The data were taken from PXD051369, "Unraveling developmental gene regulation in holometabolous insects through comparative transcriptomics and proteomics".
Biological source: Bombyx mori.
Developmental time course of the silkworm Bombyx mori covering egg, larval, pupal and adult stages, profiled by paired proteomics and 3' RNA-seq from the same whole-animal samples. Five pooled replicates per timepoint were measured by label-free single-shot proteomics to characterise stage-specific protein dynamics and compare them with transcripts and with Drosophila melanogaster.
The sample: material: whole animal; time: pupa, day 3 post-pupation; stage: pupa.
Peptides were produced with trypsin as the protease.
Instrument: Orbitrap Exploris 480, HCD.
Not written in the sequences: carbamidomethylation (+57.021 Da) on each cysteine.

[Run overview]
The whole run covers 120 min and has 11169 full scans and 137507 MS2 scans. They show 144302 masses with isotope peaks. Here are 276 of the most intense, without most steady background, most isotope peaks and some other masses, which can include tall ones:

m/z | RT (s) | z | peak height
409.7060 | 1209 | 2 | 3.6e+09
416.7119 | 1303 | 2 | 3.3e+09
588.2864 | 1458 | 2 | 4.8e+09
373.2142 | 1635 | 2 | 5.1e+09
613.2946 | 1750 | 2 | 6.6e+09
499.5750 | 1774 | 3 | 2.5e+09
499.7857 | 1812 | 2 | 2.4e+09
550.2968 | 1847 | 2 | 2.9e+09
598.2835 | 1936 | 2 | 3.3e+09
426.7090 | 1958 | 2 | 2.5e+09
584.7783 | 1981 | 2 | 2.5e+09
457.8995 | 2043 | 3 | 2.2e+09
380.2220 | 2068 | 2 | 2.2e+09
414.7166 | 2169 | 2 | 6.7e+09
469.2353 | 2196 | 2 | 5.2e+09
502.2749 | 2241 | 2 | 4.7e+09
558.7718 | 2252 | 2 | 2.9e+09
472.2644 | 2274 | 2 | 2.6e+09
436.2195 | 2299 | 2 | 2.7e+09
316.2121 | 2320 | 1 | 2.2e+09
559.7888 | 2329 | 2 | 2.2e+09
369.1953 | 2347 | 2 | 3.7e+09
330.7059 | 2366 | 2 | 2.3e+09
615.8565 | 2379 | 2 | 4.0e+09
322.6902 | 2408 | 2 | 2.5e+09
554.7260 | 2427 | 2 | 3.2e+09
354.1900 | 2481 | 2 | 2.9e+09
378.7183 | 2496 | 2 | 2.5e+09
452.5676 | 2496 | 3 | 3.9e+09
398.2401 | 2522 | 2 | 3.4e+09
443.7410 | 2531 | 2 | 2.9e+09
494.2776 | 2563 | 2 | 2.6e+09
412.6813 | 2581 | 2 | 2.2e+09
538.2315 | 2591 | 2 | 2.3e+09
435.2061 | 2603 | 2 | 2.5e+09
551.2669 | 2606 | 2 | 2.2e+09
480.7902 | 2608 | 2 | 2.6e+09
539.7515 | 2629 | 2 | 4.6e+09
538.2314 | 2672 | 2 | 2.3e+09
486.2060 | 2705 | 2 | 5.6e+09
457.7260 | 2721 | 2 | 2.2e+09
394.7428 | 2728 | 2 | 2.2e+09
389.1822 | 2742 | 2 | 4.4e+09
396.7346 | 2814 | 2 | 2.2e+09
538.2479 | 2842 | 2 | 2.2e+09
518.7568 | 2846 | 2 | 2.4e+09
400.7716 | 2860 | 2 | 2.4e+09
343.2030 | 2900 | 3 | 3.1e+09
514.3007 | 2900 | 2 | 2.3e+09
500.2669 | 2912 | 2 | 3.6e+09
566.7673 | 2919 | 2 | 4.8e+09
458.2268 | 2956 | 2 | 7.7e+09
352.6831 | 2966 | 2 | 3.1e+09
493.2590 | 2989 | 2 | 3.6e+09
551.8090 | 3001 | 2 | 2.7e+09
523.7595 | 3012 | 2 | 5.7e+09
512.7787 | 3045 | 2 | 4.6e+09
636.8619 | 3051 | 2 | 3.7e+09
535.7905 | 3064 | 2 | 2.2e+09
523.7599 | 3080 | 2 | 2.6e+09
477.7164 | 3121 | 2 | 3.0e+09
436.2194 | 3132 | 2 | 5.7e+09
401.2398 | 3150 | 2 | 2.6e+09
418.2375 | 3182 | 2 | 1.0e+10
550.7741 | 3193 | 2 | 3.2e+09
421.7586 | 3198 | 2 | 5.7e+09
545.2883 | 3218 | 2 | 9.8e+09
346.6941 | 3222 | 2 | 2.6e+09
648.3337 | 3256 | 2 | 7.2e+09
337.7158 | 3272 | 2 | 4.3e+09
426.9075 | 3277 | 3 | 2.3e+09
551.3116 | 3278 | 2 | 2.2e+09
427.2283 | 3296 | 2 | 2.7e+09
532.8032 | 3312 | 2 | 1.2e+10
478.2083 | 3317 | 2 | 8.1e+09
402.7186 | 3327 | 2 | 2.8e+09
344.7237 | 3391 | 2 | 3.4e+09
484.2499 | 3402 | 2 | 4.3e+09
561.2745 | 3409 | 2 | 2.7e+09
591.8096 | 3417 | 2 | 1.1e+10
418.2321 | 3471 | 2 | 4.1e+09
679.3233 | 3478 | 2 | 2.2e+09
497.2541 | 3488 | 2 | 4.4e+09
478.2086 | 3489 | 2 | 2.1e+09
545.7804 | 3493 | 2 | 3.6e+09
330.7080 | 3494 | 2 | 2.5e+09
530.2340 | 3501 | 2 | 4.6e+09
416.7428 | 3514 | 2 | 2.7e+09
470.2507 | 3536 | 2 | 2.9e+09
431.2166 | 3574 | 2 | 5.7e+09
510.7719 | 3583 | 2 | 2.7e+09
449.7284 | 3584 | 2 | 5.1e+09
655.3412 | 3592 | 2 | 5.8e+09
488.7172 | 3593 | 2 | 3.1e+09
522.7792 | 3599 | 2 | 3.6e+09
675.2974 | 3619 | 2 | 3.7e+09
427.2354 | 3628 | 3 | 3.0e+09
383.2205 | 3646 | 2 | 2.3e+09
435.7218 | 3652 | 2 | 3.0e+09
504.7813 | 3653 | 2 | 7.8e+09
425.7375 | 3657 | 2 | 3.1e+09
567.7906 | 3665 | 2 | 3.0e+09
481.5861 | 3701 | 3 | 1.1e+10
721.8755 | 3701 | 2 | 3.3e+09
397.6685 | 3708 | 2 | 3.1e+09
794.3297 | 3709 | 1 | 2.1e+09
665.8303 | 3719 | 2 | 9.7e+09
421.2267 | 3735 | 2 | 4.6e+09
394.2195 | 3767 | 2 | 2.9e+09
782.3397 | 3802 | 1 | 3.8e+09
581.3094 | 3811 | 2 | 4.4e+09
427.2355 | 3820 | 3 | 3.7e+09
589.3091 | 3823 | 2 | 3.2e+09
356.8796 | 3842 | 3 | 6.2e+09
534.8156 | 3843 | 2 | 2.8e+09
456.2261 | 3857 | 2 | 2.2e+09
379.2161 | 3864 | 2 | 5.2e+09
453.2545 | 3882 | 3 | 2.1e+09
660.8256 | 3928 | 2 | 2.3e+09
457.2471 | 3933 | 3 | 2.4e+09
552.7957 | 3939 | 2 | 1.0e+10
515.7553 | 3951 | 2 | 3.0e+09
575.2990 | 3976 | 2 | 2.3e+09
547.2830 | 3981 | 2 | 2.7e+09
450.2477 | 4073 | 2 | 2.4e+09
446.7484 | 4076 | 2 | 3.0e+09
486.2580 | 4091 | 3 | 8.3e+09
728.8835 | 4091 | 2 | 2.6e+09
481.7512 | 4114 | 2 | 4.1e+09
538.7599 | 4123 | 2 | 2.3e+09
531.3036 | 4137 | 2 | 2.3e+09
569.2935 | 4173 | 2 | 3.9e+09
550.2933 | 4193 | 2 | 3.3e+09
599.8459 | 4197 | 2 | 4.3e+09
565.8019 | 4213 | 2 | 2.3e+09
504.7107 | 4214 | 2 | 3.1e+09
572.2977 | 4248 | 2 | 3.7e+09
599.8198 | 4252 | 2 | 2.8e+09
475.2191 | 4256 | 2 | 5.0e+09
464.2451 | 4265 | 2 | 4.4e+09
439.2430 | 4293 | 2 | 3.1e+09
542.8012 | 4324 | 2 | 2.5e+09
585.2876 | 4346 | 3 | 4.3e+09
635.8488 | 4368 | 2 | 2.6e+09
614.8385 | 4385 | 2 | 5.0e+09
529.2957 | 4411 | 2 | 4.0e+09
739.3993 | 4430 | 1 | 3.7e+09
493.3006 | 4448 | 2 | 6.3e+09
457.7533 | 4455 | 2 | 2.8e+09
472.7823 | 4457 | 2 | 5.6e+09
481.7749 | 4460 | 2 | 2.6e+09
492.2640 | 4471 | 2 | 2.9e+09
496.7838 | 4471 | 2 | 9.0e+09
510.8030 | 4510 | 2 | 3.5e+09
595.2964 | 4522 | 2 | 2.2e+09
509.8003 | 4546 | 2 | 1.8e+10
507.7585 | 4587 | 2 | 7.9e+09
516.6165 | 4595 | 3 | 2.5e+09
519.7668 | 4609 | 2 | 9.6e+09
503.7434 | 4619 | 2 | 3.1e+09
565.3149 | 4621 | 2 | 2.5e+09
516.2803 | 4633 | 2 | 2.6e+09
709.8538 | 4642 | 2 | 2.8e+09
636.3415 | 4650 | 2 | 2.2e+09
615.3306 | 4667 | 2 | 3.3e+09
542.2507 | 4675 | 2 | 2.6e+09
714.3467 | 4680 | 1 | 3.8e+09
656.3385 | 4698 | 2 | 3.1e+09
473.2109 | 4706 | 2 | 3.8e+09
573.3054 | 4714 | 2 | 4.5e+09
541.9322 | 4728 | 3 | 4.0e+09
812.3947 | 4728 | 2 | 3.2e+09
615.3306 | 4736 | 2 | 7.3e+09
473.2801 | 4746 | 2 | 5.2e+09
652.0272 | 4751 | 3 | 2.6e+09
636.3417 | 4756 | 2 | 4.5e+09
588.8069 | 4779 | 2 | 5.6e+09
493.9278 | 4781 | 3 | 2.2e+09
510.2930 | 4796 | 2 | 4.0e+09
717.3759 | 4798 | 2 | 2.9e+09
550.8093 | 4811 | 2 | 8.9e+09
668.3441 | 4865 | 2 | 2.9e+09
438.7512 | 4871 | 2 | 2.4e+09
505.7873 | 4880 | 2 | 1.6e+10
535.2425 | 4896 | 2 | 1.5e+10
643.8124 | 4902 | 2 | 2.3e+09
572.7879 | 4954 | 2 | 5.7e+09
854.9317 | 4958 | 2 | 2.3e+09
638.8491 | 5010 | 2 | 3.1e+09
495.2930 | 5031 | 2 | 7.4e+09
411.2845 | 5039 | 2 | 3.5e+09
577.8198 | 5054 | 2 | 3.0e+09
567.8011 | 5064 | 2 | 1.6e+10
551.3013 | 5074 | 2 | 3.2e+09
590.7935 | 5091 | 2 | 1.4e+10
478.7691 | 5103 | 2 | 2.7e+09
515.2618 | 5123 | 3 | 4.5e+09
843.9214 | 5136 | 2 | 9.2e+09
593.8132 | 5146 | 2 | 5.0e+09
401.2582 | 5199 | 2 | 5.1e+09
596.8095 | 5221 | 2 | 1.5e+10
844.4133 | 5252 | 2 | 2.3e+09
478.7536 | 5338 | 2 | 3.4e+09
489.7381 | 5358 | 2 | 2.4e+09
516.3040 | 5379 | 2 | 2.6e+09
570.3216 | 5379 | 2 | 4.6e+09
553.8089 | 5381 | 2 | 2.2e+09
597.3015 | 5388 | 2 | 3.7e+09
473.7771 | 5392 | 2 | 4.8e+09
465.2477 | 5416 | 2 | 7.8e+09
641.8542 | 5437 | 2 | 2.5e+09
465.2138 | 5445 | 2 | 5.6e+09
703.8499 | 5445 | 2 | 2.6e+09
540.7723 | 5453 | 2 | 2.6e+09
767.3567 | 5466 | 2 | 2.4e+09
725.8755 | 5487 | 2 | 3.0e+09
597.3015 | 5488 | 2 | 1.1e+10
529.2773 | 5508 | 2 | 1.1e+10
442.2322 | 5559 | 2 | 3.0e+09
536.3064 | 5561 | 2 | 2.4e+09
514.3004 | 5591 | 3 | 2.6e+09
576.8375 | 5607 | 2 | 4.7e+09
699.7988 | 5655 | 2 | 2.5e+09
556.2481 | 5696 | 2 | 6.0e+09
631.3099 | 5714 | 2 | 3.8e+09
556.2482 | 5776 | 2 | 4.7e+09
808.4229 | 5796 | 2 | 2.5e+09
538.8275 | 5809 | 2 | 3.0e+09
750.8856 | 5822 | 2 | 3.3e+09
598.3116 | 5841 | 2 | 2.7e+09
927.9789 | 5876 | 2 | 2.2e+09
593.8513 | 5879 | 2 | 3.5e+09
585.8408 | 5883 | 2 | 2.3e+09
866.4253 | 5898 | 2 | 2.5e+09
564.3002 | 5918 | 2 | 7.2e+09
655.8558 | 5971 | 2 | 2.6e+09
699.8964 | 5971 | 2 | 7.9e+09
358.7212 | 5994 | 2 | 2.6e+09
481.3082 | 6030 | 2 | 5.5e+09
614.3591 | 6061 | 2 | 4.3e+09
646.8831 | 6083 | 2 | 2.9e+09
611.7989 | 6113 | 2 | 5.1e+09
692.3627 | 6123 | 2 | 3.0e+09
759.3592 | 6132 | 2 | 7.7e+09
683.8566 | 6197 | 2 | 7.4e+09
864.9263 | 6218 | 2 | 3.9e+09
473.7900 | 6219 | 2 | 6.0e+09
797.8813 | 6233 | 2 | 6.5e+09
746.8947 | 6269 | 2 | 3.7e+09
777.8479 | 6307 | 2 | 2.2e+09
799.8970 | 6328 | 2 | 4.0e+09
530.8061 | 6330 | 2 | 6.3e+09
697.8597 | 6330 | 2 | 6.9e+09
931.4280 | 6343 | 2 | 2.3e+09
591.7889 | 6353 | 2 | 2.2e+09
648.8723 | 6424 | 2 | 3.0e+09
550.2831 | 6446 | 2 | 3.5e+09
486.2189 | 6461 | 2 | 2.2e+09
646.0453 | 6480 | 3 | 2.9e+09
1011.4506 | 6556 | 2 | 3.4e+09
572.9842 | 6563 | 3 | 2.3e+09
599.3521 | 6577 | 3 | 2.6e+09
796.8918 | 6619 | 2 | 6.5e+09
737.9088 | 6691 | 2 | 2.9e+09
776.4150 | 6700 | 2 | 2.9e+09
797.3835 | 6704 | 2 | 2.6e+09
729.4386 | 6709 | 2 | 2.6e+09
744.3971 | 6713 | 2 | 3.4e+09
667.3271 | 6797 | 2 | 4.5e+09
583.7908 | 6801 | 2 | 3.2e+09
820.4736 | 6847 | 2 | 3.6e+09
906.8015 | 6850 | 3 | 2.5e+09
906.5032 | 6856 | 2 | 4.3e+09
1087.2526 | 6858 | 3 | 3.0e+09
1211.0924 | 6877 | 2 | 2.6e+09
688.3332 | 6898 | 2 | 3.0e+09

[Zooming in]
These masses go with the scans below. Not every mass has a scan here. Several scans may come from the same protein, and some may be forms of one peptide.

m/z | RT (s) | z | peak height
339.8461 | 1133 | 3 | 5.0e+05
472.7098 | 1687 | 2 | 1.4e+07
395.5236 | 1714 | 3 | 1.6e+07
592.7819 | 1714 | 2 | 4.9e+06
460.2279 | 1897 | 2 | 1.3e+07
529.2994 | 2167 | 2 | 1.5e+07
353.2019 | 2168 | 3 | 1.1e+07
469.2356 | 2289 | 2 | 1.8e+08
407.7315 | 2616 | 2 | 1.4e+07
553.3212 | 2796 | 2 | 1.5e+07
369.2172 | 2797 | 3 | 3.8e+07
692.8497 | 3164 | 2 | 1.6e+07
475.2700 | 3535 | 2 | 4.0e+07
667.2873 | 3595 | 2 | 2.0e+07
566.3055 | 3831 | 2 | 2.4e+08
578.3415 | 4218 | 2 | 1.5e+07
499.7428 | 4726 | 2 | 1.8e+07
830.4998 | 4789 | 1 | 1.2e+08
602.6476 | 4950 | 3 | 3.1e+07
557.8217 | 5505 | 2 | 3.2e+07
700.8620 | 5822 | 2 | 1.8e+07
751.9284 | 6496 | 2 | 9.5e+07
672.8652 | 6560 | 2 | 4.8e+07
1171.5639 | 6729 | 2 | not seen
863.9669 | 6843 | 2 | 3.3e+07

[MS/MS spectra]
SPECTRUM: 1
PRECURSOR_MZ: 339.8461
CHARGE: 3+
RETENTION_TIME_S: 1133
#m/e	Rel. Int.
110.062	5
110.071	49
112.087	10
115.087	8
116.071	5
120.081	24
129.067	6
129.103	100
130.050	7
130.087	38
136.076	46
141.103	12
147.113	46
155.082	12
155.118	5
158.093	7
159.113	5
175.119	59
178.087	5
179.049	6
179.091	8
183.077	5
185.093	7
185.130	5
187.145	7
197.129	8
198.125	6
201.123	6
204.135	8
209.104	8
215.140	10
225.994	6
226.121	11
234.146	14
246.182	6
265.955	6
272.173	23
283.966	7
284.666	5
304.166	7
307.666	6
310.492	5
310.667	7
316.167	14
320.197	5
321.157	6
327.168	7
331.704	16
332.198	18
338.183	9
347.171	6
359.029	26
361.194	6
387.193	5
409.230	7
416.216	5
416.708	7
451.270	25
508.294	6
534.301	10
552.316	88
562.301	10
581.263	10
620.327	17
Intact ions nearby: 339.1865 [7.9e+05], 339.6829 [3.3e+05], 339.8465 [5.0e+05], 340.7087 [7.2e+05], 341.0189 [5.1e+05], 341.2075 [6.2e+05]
Candidates:
#1 APQTPNHPR (98%)
Peak assignments: 110.071 = immonium H; 112.087 = immonium R-NH3; 141.103 = a(2); 158.093 = y(1)-NH3; 175.119 = y(1); 272.173 = y(2); 310.667 = y(5)^2; 316.167 = y(8)^3; 327.168 = internal PQT; 361.194 = y(6)^2; 409.230 = y(3); 416.216 = y(7)-H2O^2; 416.708 = y(7)-NH3^2; 620.327 = y(5)

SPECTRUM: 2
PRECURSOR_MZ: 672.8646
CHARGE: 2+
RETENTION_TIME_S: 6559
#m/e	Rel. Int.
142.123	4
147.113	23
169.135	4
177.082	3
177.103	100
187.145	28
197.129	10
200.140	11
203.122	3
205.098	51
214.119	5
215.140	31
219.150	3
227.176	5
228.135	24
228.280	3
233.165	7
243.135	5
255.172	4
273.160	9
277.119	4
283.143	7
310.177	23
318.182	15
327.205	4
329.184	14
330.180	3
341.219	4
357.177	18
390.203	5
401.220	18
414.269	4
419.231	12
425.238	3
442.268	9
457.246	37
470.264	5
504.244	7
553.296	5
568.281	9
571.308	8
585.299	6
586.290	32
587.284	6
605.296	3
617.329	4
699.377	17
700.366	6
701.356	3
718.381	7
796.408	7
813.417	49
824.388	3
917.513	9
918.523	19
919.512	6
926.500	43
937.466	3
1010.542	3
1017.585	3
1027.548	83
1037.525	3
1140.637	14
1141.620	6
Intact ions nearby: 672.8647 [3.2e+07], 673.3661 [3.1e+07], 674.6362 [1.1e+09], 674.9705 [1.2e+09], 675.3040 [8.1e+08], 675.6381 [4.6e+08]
Candidates:
#1 GFITLNIEFYK (99%)
Peak assignments: 147.113 = y(1); 177.103 = a(2); 187.145 = internal IT-CO; 197.129 = internal IT-H2O; 200.140 = internal LN-CO; 205.098 = b(2); 215.140 = internal IT; 228.135 = internal LN; 243.135 = internal IE; 277.119 = internal EF; 310.177 = y(2); 318.182 = b(3); 329.184 = internal TLN; 341.219 = internal LNI; 357.177 = internal NIE; 390.203 = internal IEF; 401.220 = b(4)-H2O; 419.231 = b(4); 442.268 = internal ITLN; 457.246 = y(3); 470.264 = internal LNIE; 504.244 = internal NIEF; 568.281 = y(4)-H2O; 586.290 = y(4); 699.377 = y(5); 813.417 = y(6); 926.500 = y(7); 1027.548 = y(8); 1140.637 = y(9)

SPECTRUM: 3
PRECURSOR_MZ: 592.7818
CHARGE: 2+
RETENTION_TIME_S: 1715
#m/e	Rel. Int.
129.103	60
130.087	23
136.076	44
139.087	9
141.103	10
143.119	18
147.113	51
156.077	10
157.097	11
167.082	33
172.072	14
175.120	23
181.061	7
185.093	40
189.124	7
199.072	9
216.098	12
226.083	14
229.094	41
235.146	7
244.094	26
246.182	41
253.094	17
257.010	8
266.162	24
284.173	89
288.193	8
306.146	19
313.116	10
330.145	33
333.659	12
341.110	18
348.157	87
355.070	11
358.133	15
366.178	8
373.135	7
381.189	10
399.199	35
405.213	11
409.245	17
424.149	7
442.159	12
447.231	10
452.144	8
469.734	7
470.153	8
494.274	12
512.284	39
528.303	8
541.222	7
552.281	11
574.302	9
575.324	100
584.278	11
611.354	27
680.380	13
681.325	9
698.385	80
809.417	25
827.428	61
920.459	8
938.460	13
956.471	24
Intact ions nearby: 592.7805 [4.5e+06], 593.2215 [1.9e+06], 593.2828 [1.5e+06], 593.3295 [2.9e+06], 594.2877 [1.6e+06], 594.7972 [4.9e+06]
Candidates:
#1 GGNEESVIDHK (99%)
Peak assignments: 129.103 = y(1)-H2O; 130.087 = y(1)-NH3; 147.113 = y(1); 172.072 = internal GN; 216.098 = internal NE-CO; 226.083 = internal NE-H2O; 229.094 = b(3); 244.094 = internal NE; 253.094 = internal DH; 266.162 = y(2)-H2O; 284.173 = y(2); 330.145 = a(4); 341.110 = b(4)-NH3; 358.133 = b(4); 366.178 = internal IDH; 373.135 = internal NEE; 381.189 = y(3)-H2O; 399.199 = y(3); 405.213 = y(7)-H2O^2; 469.734 = y(8)-H2O^2; 470.153 = b(5)-NH3; 494.274 = y(4)-H2O; 512.284 = y(4); 611.354 = y(5); 680.380 = y(6)-H2O; 698.385 = y(6); 809.417 = y(7)-H2O; 827.428 = y(7); 938.460 = y(8)-H2O; 956.471 = y(8)

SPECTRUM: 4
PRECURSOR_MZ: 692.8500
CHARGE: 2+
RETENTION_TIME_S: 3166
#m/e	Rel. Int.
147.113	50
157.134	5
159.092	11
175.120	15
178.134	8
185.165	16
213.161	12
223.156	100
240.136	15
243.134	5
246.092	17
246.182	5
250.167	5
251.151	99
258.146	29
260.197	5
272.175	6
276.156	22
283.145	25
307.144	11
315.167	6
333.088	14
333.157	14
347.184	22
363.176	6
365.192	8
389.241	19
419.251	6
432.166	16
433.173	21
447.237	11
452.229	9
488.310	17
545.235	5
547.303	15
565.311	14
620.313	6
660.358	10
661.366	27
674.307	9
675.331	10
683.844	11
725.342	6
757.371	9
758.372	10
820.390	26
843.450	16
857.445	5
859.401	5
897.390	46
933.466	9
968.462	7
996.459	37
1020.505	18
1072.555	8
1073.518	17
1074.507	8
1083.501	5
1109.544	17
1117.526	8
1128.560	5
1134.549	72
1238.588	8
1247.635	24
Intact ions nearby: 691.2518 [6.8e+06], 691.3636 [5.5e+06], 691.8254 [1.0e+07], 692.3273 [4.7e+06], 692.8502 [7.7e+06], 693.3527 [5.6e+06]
Candidates:
#1 HLNSICGDVLEK (99%)
Peak assignments: 147.113 = y(1); 185.165 = internal VL-CO; 213.161 = internal VL; 223.156 = a(2); 243.134 = internal LE; 251.151 = b(2); 258.146 = y(2)-H2O; 276.156 = y(2); 315.167 = internal LNS; 333.088 = internal CGD; 347.184 = b(3)-H2O; 363.176 = b(6)^2; 365.192 = b(3); 389.241 = y(3); 452.229 = b(4); 488.310 = y(4); 547.303 = b(5)-H2O; 565.311 = b(5); 660.358 = y(6); 683.844 = p-H2O^2; 725.342 = b(6); 820.390 = y(7); 897.390 = b(8); 933.466 = y(8); 968.462 = a(9); 996.459 = b(9); 1020.505 = y(9); 1109.544 = b(10); 1117.526 = y(10)-NH3; 1134.549 = y(10); 1238.588 = b(11); 1247.635 = y(11)

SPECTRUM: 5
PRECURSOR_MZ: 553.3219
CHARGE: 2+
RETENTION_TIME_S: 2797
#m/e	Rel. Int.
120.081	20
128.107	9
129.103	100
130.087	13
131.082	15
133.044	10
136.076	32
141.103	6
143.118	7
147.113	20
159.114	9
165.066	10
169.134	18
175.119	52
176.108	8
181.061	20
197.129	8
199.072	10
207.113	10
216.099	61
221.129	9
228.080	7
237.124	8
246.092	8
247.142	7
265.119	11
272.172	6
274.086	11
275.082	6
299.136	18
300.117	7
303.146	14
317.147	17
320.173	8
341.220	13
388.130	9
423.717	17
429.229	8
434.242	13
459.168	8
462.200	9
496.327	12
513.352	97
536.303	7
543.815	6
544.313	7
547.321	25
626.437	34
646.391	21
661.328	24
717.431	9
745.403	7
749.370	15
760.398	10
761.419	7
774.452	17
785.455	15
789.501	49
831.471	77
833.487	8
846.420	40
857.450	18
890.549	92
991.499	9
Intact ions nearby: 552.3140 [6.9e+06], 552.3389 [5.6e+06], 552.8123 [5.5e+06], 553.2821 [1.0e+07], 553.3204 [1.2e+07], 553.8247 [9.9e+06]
Candidates:
#1 SQTYIPLKR (99%)
Peak assignments: 136.076 = immonium Y; 175.119 = y(1); 199.072 = b(2)-NH3; 216.099 = b(2); 299.136 = b(3)-H2O; 300.117 = b(3)-NH3; 317.147 = b(3); 462.200 = b(4)-H2O; 496.327 = y(4)-NH3; 513.352 = y(4); 544.313 = p-H2O^2; 626.437 = y(5); 789.501 = y(6); 890.549 = y(7)

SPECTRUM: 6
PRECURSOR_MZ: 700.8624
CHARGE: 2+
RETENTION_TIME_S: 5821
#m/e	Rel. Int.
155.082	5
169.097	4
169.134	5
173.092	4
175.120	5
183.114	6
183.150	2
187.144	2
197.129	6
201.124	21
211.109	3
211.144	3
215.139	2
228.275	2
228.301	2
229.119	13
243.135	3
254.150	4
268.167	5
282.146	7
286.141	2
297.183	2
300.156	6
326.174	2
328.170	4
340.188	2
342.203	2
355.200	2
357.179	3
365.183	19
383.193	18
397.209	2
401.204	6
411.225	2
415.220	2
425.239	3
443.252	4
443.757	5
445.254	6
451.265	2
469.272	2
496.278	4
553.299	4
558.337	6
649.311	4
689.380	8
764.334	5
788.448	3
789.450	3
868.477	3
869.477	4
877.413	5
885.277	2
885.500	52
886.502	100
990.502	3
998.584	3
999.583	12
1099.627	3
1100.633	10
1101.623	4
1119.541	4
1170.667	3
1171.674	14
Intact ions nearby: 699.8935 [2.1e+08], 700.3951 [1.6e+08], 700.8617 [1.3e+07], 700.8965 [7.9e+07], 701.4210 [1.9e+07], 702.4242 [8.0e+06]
Candidates:
#1 APLELLDLSNCR (90%)
Peak assignments: 169.097 = b(2); 175.120 = y(1); 411.225 = b(4); 649.311 = y(5); 764.334 = y(6); 877.413 = y(7); 990.502 = y(8); 1119.541 = y(9)

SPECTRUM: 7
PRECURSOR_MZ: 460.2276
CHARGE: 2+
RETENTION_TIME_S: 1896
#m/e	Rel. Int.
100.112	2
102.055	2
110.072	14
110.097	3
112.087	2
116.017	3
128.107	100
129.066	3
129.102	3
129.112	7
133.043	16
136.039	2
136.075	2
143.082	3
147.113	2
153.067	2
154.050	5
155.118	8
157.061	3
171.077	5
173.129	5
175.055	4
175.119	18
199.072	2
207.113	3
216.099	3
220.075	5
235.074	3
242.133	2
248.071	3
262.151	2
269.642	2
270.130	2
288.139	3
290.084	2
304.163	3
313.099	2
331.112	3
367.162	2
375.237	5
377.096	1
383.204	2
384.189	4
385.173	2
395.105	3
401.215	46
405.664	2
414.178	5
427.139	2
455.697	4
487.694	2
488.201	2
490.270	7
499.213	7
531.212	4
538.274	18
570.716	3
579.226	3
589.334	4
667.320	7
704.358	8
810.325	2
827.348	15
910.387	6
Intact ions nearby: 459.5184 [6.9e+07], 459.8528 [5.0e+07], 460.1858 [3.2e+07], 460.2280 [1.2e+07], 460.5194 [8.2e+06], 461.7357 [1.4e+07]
Candidates:
#1 TNDVDISR (90%)
Peak assignments: 112.087 = immonium R-NH3; 175.119 = y(1); 199.072 = b(2)-NH3; 216.099 = b(2); 262.151 = y(2); 375.237 = y(3); 589.334 = y(5); 704.358 = y(6)

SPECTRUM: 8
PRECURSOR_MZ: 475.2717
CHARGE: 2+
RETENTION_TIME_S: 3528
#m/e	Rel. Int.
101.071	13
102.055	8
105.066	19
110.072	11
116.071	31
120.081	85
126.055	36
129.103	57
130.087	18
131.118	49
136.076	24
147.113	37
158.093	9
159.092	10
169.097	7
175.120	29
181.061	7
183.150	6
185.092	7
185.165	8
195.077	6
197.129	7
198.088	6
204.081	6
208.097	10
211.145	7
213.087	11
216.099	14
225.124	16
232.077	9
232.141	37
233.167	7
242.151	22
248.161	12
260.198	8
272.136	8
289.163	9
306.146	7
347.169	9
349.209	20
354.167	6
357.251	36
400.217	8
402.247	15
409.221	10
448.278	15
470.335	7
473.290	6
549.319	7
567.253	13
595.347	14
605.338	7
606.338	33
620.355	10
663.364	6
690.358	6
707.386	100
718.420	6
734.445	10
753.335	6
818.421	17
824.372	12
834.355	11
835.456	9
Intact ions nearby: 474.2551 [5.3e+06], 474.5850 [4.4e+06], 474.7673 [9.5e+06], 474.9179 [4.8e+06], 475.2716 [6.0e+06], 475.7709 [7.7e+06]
Against scan 5, the neutral mass is about 156.10 Da lighter. The peaks in common include that scan's b(2). Moved by the same mass: that scan's y(4) to 357.251 (y(3) here), y(5) to 470.335 (y(4) here), y(7) to 734.445 (y(6) here).
Candidates:
#1 SQTYIPLK (90%)
Peak assignments: 101.071 = immonium Q; 129.103 = y(1)-H2O; 130.087 = y(1)-NH3; 136.076 = immonium Y; 147.113 = y(1); 198.088 = b(2)-H2O; 216.099 = b(2); 260.198 = y(2); 357.251 = y(3); 470.335 = y(4); 734.445 = y(6)
Probably mixed in: LQTGFLNR, charge 2, m/z 474.77; its peaks: 175.120 = y(1); 242.151 = b(2); 289.163 = y(2); 402.247 = y(3); 549.319 = y(4); 606.338 = y(5); 707.386 = y(6)

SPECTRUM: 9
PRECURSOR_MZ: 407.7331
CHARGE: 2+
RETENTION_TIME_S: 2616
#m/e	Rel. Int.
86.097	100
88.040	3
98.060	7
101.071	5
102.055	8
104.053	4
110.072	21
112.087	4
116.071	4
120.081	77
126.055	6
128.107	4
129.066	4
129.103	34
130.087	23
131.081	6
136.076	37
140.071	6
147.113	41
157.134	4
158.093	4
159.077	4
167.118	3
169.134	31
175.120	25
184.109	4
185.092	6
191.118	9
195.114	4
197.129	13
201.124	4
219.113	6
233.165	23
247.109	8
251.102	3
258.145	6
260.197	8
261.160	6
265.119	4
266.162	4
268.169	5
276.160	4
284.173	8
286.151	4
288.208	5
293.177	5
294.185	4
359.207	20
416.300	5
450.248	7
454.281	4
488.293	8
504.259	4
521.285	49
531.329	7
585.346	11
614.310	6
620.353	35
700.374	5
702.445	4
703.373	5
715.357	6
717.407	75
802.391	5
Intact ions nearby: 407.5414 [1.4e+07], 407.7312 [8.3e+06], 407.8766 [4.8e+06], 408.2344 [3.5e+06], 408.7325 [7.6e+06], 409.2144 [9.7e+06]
Candidates:
#1 PPVAFQR (98%)
Peak assignments: 101.071 = immonium Q; 112.087 = immonium R-NH3; 120.081 = immonium F; 158.093 = y(1)-NH3; 167.118 = a(2); 175.120 = y(1); 195.114 = b(2); 268.169 = internal PVA; 286.151 = y(2)-NH3; 294.185 = b(3); 359.207 = y(6)^2; 450.248 = y(3); 504.259 = y(4)-NH3; 521.285 = y(4); 620.353 = y(5); 700.374 = y(6)-NH3; 717.407 = y(6)

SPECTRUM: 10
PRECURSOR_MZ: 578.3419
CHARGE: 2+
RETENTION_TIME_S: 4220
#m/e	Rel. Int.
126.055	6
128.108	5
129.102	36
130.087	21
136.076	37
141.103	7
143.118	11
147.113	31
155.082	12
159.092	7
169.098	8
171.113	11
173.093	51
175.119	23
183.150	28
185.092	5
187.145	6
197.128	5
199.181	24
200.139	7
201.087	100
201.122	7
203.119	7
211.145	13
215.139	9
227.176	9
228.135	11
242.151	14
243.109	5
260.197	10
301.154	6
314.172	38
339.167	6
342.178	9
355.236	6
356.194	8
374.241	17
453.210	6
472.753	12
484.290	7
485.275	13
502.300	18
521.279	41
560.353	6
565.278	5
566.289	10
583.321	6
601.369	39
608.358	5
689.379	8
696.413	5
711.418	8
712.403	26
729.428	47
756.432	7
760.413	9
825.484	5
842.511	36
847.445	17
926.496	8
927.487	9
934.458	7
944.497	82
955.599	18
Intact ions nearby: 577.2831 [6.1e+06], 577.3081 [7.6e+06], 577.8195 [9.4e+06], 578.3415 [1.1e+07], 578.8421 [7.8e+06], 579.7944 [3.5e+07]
Candidates:
#1 AELLQVQNIK (99%)
Peak assignments: 129.102 = y(1)-H2O; 130.087 = y(1)-NH3; 147.113 = y(1); 173.093 = a(2); 199.181 = internal LL-CO; 200.139 = internal QV-CO; 201.087 = b(2); 227.176 = internal LL; 228.135 = internal QV; 242.151 = internal LQ; 243.109 = internal QN; 260.197 = y(2); 314.172 = b(3); 342.178 = internal VQN; 355.236 = internal LLQ; 356.194 = internal QVQ; 374.241 = y(3); 484.290 = y(4)-H2O; 485.275 = y(4)-NH3; 502.300 = y(4); 601.369 = y(5); 712.403 = y(6)-NH3; 729.428 = y(6); 825.484 = y(7)-NH3; 842.511 = y(7); 955.599 = y(8)

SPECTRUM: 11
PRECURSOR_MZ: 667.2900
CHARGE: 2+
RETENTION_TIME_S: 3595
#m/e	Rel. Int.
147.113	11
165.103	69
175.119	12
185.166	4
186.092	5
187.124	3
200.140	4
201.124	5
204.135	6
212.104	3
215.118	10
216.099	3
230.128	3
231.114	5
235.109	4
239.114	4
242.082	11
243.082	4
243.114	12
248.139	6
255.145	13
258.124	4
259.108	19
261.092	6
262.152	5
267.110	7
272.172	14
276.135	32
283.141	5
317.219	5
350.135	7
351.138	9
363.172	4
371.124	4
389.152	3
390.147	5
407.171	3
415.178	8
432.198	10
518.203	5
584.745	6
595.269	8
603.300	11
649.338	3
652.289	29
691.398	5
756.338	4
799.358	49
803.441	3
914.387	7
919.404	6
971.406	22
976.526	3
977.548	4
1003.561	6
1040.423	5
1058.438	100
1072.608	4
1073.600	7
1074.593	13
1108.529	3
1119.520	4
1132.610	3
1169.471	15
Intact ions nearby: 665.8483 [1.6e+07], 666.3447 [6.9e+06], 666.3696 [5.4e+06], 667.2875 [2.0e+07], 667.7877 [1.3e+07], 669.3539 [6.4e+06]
Candidates:
#1 FQSGDFGYCPR (90%)
Peak assignments: 175.119 = y(1); 216.099 = internal QS; 248.139 = a(2); 255.145 = y(2)-NH3; 258.124 = b(2)-H2O; 259.108 = b(2)-NH3; 272.172 = y(2); 276.135 = b(2); 415.178 = y(3)-NH3; 584.745 = y(10)-H2O^2; 595.269 = y(4); 652.289 = y(5); 799.358 = y(6); 914.387 = y(7); 971.406 = y(8); 1040.423 = y(9)-H2O; 1058.438 = y(9); 1169.471 = y(10)-NH3

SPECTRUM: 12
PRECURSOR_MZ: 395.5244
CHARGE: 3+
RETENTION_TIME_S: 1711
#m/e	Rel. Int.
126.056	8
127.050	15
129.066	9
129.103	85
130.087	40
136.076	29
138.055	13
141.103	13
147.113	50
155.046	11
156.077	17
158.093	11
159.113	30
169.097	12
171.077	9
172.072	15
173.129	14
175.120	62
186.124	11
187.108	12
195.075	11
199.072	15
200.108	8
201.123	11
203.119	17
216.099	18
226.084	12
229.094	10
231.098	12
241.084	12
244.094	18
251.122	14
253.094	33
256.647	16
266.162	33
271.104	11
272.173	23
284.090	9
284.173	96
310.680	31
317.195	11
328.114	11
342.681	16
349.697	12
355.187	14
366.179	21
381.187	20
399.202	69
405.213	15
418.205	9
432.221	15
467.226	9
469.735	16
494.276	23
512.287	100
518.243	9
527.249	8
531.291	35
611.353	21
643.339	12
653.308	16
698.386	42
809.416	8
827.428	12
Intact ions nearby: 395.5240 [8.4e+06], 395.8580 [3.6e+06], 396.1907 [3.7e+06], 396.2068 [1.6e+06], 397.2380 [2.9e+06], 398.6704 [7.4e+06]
The same neutral mass as scan 3, in a different charge state and at about the same time. Recurring here: scan 3's b(3), y(1), y(2), y(3), y(4), y(5), y(6) and y(7).
Candidates:
#1 GGNEESVIDHK (98%)
Peak assignments: 129.103 = y(1)-H2O; 130.087 = y(1)-NH3; 147.113 = y(1); 229.094 = b(3); 256.647 = y(4)^2; 266.162 = y(2)-H2O; 284.173 = y(2); 349.697 = y(6)^2; 366.179 = internal IDH; 381.187 = y(3)-H2O; 399.202 = y(3); 405.213 = y(7)-H2O^2; 469.735 = y(8)-H2O^2; 494.276 = y(4)-H2O; 512.287 = y(4); 527.249 = y(9)-NH3^2; 611.353 = y(5); 698.386 = y(6); 809.416 = y(7)-H2O; 827.428 = y(7)

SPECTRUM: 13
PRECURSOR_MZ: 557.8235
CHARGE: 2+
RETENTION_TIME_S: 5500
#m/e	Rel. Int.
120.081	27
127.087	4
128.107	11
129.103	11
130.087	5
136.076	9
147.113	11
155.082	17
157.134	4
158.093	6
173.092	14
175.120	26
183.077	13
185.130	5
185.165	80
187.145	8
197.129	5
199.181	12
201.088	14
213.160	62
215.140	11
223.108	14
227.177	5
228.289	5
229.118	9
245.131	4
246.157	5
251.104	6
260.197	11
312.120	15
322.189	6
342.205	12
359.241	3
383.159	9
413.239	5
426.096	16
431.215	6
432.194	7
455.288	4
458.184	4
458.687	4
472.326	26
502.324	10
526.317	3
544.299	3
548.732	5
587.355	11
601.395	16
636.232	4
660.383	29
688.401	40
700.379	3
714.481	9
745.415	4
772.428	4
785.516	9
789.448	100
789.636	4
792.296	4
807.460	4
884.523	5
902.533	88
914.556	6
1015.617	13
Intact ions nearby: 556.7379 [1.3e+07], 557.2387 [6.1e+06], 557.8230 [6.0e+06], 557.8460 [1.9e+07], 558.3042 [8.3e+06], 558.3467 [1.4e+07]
Candidates:
#1 EAEALVEILK (99%)
Peak assignments: 129.103 = y(1)-H2O; 130.087 = y(1)-NH3; 147.113 = y(1); 173.092 = a(2); 183.077 = b(2)-H2O; 201.088 = b(2); 260.197 = y(2); 312.120 = b(3)-H2O; 383.159 = b(4)-H2O; 502.324 = y(4); 601.395 = y(5); 714.481 = y(6); 785.516 = y(7); 914.556 = y(8)
Probably mixed in: VLITTDLLAR, charge 2, m/z 557.84; its peaks: 175.120 = y(1); 213.160 = b(2); 246.157 = y(2); 359.241 = y(3); 472.326 = y(4); 587.355 = y(5); 688.401 = y(6); 789.448 = y(7); 902.533 = y(8); 1015.617 = y(9)

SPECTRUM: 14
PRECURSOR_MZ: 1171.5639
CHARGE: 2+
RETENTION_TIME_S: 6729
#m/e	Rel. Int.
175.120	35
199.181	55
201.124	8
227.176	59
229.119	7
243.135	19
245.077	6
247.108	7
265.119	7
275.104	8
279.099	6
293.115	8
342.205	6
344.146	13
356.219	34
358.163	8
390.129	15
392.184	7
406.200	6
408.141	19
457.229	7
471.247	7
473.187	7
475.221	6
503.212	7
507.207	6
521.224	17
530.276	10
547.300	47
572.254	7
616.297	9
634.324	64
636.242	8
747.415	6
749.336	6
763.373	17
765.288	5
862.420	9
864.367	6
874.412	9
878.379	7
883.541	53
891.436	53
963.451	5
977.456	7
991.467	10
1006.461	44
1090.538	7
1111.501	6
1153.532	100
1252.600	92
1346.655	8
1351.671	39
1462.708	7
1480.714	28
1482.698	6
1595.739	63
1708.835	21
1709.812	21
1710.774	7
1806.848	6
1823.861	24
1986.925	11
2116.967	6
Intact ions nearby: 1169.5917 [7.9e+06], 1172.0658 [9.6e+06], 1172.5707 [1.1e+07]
Candidates:
#1 LLEYDIDEVVFDQESPFQR (99%)
Peak assignments: 175.120 = y(1); 199.181 = a(2); 201.124 = internal DI-CO; 227.176 = b(2); 229.119 = internal DI; 243.135 = internal LE; 245.077 = internal DE; 265.119 = internal EY-CO; 275.104 = internal EY-H2O; 279.099 = internal YD; 293.115 = internal EY; 344.146 = internal DID; 356.219 = b(3); 358.163 = internal IDE; 390.129 = internal EYD-H2O; 392.184 = internal YDI; 406.200 = internal LEY; 408.141 = internal EYD; 457.229 = internal IDEV; 473.187 = internal DIDE; 507.207 = internal YDID; 521.224 = internal LEYD; 530.276 = y(4)-NH3; 547.300 = y(4); 616.297 = b(5)-H2O; 763.373 = y(6); 862.420 = b(7); 874.412 = y(7)-NH3; 891.436 = y(7); 991.467 = b(8); 1006.461 = y(8); 1090.538 = b(9); 1153.532 = y(9); 1252.600 = y(10); 1351.671 = y(11); 1462.708 = y(12)-H2O; 1480.714 = y(12); 1595.739 = y(13); 1708.835 = y(14); 1823.861 = y(15); 1986.925 = y(16)

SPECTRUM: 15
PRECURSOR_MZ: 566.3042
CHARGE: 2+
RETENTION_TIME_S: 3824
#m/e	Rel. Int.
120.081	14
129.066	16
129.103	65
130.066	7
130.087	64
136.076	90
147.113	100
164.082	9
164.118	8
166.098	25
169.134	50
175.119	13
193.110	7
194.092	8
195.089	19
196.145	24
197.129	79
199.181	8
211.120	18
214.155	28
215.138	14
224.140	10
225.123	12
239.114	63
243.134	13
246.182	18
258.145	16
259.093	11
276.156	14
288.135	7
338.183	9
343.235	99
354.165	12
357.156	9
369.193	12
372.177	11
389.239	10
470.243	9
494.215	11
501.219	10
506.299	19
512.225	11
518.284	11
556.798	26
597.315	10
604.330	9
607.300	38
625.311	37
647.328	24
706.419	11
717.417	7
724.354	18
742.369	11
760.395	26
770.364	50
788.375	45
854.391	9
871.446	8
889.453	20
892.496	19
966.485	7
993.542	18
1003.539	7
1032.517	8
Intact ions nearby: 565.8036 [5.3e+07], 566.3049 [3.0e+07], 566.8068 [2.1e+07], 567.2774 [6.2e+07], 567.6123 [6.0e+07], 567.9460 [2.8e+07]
Candidates: no peptide assigned

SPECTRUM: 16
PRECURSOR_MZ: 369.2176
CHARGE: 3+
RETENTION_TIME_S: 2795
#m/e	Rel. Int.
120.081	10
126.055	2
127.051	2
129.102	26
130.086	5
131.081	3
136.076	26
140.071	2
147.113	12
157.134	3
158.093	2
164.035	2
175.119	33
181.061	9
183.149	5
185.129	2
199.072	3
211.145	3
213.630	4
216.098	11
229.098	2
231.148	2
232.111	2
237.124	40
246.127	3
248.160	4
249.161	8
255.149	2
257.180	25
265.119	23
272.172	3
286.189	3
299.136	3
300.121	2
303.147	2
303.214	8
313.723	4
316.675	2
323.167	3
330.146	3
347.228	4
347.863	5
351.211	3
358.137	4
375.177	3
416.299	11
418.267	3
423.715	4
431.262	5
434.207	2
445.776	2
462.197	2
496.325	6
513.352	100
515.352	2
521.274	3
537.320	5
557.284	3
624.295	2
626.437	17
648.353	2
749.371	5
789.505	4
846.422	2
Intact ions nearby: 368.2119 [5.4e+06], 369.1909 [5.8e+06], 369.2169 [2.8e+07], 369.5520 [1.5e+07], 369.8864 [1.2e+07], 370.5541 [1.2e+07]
The same neutral mass as scan 5, at another charge and at about the same time. Shared peaks include that scan's b(2), y(1), y(4), y(5) and y(6).
Candidates:
#1 SQTYIPLKR (99%)
Peak assignments: 136.076 = immonium Y; 158.093 = y(1)-NH3; 175.119 = y(1); 183.149 = internal IP-CO; 199.072 = b(2)-NH3; 211.145 = internal IP; 216.098 = b(2); 237.124 = internal TY-CO; 257.180 = y(4)^2; 265.119 = internal TY; 286.189 = y(2)-NH3; 299.136 = b(3)-H2O; 300.121 = b(3)-NH3; 303.214 = y(2); 313.723 = y(5)^2; 416.299 = y(3); 445.776 = y(7)^2; 462.197 = b(4)-H2O; 496.325 = y(4)-NH3; 513.352 = y(4); 626.437 = y(5); 789.505 = y(6)

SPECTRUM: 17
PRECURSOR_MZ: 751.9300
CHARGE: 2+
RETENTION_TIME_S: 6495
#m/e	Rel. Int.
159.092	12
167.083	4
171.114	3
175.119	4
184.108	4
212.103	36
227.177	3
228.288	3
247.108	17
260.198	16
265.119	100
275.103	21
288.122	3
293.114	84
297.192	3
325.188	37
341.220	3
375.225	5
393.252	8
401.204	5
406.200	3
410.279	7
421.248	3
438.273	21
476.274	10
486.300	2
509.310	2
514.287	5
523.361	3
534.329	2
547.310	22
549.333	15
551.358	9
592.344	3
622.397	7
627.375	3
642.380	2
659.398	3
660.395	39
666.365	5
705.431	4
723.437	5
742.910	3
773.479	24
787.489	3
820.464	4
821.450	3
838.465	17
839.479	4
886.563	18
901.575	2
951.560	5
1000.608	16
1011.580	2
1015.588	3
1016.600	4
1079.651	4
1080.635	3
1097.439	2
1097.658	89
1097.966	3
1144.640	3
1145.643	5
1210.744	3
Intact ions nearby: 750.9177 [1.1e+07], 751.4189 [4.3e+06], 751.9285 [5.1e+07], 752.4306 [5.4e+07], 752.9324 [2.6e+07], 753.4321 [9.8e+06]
Candidates:
#1 EYIPNLILATDIK (99%)
Peak assignments: 184.108 = internal PN-CO; 212.103 = internal PN; 227.177 = internal LI; 260.198 = y(2); 265.119 = a(2); 275.103 = b(2)-H2O; 288.122 = internal ATD; 293.114 = b(2); 325.188 = internal IPN; 341.220 = internal NLI; 375.225 = y(3); 401.204 = internal LATD; 406.200 = b(3); 438.273 = internal IPNL; 476.274 = y(4); 547.310 = y(5); 549.333 = y(10)^2; 551.358 = internal PNLIL; 622.397 = internal PNLILA; 642.380 = y(6)-H2O; 660.395 = y(6); 773.479 = y(7); 886.563 = y(8); 1000.608 = y(9); 1079.651 = y(10)-H2O; 1080.635 = y(10)-NH3; 1097.658 = y(10); 1210.744 = y(11)

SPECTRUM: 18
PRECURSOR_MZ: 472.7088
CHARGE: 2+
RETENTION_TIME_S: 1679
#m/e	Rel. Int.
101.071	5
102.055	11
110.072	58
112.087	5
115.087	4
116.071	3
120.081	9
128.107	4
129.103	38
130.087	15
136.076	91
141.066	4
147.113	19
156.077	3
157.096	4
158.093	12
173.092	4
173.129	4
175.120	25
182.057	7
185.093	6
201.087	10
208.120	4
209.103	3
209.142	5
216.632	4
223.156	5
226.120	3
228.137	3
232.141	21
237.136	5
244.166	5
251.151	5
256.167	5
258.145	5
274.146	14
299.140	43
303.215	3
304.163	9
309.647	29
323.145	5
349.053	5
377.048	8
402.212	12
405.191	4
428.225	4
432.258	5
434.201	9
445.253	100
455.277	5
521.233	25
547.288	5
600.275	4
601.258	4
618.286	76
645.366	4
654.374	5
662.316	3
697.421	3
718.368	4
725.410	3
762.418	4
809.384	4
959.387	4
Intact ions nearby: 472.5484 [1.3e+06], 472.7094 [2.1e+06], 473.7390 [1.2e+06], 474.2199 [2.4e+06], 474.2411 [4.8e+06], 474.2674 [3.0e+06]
Candidates:
#1 YYPSSDGR (99%)
Peak assignments: 112.087 = immonium R-NH3; 136.076 = immonium Y; 158.093 = y(1)-NH3; 175.120 = y(1); 185.093 = internal PS; 232.141 = y(2); 299.140 = a(2); 309.647 = y(6)^2; 434.201 = y(4); 521.233 = y(5); 600.275 = y(6)-H2O; 601.258 = y(6)-NH3; 618.286 = y(6)

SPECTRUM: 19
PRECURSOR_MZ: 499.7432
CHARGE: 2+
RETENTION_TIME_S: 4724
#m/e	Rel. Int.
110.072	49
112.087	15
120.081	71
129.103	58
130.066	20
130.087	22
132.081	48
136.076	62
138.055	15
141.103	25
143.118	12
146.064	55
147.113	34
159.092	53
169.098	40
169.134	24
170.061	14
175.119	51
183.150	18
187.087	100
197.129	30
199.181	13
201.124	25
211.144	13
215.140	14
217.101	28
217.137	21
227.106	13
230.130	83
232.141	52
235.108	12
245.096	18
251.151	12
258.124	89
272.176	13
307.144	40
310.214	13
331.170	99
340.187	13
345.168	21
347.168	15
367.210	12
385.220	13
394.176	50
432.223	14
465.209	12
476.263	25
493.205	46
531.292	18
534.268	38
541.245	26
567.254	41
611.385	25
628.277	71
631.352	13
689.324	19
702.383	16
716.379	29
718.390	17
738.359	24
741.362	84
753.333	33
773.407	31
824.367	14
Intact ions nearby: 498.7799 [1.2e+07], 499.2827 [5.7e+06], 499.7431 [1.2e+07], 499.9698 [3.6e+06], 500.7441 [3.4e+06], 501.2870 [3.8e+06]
Candidates:
#1 AWLSFSCK (99%)
Peak assignments: 120.081 = immonium F; 129.103 = y(1)-H2O; 130.087 = y(1)-NH3; 147.113 = y(1); 159.092 = immonium W; 230.130 = a(2); 258.124 = b(2); 307.144 = y(2); 394.176 = y(3); 541.245 = y(4); 628.277 = y(5); 741.362 = y(6)

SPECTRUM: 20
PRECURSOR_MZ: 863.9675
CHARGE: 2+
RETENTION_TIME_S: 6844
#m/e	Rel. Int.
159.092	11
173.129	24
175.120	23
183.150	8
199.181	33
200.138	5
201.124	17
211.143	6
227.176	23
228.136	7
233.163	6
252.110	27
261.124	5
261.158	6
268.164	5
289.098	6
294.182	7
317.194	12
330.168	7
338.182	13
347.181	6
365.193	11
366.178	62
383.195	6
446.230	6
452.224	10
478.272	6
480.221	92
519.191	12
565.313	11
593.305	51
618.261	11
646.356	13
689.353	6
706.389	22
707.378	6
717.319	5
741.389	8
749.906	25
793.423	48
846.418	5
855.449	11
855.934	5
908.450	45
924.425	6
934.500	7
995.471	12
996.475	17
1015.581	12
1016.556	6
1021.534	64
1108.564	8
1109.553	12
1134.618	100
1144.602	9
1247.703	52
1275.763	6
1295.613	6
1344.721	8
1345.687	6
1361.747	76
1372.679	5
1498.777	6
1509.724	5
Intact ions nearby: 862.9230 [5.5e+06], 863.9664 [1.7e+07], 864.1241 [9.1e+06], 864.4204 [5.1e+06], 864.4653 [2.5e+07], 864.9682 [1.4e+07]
Candidates:
#1 (+42.01)-SVHNILLDFSIEAAR (90%)
Peak assignments: 175.120 = y(1); 199.181 = internal IL-CO; 200.138 = internal NI-CO; 201.124 = a(2); 227.176 = internal IL; 228.136 = internal NI; 252.110 = internal HN; 317.194 = y(3); 330.168 = internal SIE; 338.182 = a(3); 365.193 = internal HNI; 366.178 = b(3); 452.224 = a(4); 480.221 = b(4); 565.313 = a(5); 593.305 = b(5); 646.356 = y(6); 706.389 = b(6); 741.389 = b(13)^2; 749.906 = y(13)^2; 793.423 = y(7); 855.449 = p-NH3^2; 908.450 = y(8); 934.500 = b(8); 1021.534 = y(9); 1134.618 = y(10); 1247.703 = y(11); 1344.721 = y(12)-NH3; 1361.747 = y(12)

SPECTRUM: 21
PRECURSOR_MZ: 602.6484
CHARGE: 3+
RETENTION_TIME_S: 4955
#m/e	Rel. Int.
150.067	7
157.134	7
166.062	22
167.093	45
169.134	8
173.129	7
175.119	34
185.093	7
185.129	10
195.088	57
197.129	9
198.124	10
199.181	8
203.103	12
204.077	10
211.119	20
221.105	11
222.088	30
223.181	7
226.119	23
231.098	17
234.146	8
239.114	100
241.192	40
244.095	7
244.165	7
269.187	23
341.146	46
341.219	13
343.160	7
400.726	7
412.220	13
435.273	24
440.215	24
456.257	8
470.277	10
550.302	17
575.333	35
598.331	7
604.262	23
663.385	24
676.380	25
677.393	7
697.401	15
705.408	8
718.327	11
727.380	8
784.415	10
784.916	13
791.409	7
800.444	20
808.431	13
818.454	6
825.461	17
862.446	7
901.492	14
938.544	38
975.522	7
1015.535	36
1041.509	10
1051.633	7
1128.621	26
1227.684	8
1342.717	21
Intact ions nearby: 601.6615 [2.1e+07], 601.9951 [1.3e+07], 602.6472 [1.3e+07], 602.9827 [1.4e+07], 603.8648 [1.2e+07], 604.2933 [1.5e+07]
Candidates:
#1 THPQDVINTHLDFLR (99%)
Peak assignments: 175.119 = y(1); 211.119 = a(2); 221.105 = b(2)-H2O; 239.114 = b(2); 341.146 = internal PQD; 343.160 = internal QDV; 400.726 = y(6)^2; 435.273 = y(3); 440.215 = internal PQDV; 550.302 = y(4); 663.385 = y(5); 727.380 = y(12)-NH3^2; 784.415 = y(13)^2; 784.916 = y(13)^2 iso1; 791.409 = b(7); 800.444 = y(6); 901.492 = y(7); 1015.535 = y(8); 1128.621 = y(9); 1227.684 = y(10); 1342.717 = y(11)

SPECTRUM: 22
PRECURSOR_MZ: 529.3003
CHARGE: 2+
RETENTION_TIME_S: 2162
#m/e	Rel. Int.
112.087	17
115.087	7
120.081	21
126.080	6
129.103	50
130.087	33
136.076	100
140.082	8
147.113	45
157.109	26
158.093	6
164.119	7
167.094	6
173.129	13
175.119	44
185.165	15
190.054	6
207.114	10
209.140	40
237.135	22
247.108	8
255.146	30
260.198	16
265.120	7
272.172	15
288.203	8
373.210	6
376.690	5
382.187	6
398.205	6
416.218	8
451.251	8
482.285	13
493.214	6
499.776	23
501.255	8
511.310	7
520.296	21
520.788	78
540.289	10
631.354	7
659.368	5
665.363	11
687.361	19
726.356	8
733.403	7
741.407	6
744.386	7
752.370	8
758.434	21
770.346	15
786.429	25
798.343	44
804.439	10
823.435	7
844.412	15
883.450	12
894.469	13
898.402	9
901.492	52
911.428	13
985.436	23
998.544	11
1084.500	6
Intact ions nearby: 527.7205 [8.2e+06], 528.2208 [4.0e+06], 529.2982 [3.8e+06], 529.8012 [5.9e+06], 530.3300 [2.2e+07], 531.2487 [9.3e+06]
Candidates:
#1 RPASQFVPR (99%)
Peak assignments: 112.087 = immonium R-NH3; 120.081 = immonium F; 157.109 = y(1)-H2O; 158.093 = y(1)-NH3; 175.119 = y(1); 237.135 = b(2)-NH3; 255.146 = y(2)-NH3; 272.172 = y(2); 451.251 = y(8)^2; 520.296 = p-H2O^2; 520.788 = p-NH3^2; 540.289 = b(5); 659.368 = a(6); 687.361 = b(6); 733.403 = y(6); 758.434 = a(7); 786.429 = b(7); 804.439 = y(7); 901.492 = y(8)

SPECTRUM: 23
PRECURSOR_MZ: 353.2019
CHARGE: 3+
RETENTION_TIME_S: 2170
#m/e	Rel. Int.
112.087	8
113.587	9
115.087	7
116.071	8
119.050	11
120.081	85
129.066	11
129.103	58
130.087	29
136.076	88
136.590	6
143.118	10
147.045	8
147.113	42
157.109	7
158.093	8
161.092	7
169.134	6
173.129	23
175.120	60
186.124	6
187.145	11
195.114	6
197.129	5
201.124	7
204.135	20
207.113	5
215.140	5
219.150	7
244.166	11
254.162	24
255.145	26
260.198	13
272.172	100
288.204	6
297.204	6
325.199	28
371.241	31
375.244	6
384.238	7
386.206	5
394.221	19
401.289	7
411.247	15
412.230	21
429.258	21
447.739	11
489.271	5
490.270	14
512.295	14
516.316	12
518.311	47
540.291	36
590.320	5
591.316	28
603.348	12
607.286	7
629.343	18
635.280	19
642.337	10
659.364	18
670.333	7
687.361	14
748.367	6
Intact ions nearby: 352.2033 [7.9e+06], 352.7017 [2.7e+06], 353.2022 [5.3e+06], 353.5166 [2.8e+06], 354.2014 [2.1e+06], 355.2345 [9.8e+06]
Same neutral mass as scan 22, in a different charge state and at about the same time. The peaks in common include that scan's b(5), b(6), y(1) and y(2).
Candidates:
#1 RPASQFVPR (99%)
Peak assignments: 112.087 = immonium R-NH3; 120.081 = immonium F; 136.590 = y(2)^2; 157.109 = y(1)-H2O; 158.093 = y(1)-NH3; 169.134 = internal VP-CO; 175.120 = y(1); 186.124 = y(3)^2; 197.129 = internal VP; 254.162 = b(2); 255.145 = y(2)-NH3; 272.172 = y(2); 297.204 = a(3); 325.199 = b(3); 371.241 = y(3); 384.238 = a(4); 394.221 = b(4)-H2O; 412.230 = b(4); 512.295 = a(5); 518.311 = y(4); 540.291 = b(5); 629.343 = y(5)-NH3; 659.364 = a(6); 670.333 = b(6)-NH3; 687.361 = b(6)

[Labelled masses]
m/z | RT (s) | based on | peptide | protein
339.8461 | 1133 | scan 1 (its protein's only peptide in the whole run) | APQTPNHPR | Parafibromin (A0A8R2C732) (rests on one peptide)
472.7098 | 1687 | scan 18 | YYPSSDGR | PABS domain-containing protein (A0A8R1WG68)
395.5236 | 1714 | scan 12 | GGNEESVIDHK | PABS domain-containing protein (A0A8R1WG68)
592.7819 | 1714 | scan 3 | GGNEESVIDHK | PABS domain-containing protein (A0A8R1WG68)
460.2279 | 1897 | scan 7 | TNDVDISR | Homocysteine S-methyltransferase (Q2F5Q8)
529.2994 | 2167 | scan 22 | RPASQFVPR | Casein kinase II subunit beta (A0A8R2GAM4)
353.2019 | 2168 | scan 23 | RPASQFVPR | Casein kinase II subunit beta (A0A8R2GAM4)
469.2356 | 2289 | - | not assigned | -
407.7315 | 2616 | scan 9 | PPVAFQR | PABS domain-containing protein (A0A8R1WG68)
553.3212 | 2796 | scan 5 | SQTYIPLKR | PABS domain-containing protein (A0A8R1WG68)
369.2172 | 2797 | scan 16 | SQTYIPLKR | PABS domain-containing protein (A0A8R1WG68)
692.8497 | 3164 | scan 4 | HLNSICGDVLEK | PABS domain-containing protein (A0A8R1WG68)
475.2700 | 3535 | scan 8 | SQTYIPLK | PABS domain-containing protein (A0A8R1WG68)
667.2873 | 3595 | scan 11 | FQSGDFGYCPR | Casein kinase II subunit beta (A0A8R2GAM4)
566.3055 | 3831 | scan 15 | not assigned | -
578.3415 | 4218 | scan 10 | AELLQVQNIK | Uncharacterized protein (A0A8R2GBJ9)
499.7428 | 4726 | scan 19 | AWLSFSCK | Homocysteine S-methyltransferase (Q2F5Q8)
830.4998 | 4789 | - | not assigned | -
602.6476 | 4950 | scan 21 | THPQDVINTHLDFLR | Homocysteine S-methyltransferase (Q2F5Q8)
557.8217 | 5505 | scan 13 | EAEALVEILK | Homocysteine S-methyltransferase (Q2F5Q8)
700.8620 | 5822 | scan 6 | APLELLDLSNCR | Uncharacterized protein (A0A8R2GBJ9)
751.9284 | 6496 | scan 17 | EYIPNLILATDIK | PABS domain-containing protein (A0A8R1WG68)
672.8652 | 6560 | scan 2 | GFITLNIEFYK | PABS domain-containing protein (A0A8R1WG68)
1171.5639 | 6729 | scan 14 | LLEYDIDEVVFDQESPFQR | PABS domain-containing protein (A0A8R1WG68)
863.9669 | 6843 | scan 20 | (+42.01)-SVHNILLDFSIEAAR | PABS domain-containing protein (A0A8R1WG68)

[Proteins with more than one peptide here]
- Scans 2, 3, 4, 5, 8, 9, 12, 14, 16, 17, 18 and 20: 10 peptides of PABS domain-containing protein (A0A8R1WG68). These scans cover residues 2-16, 36-48, 73-94, 112-120, 126-152, 235-246 and 339-345 of its 372 residues.
- Scans 6 and 10: 2 peptides of Uncharacterized protein (A0A8R2GBJ9). These scans cover residues 167-178 and 282-291 of its 357 residues.
- Scans 7, 13, 19 and 21: 4 peptides of Homocysteine S-methyltransferase (692944, Q2F5Q8). These scans cover residues 43-57, 179-188, 195-202 and 304-311 of its 325 residues.
- Scans 11, 22 and 23: 2 peptides of Casein kinase II subunit beta (692538, A0A8R2GAM4). These scans cover residues 101-111 and 178-186 of its 227 residues.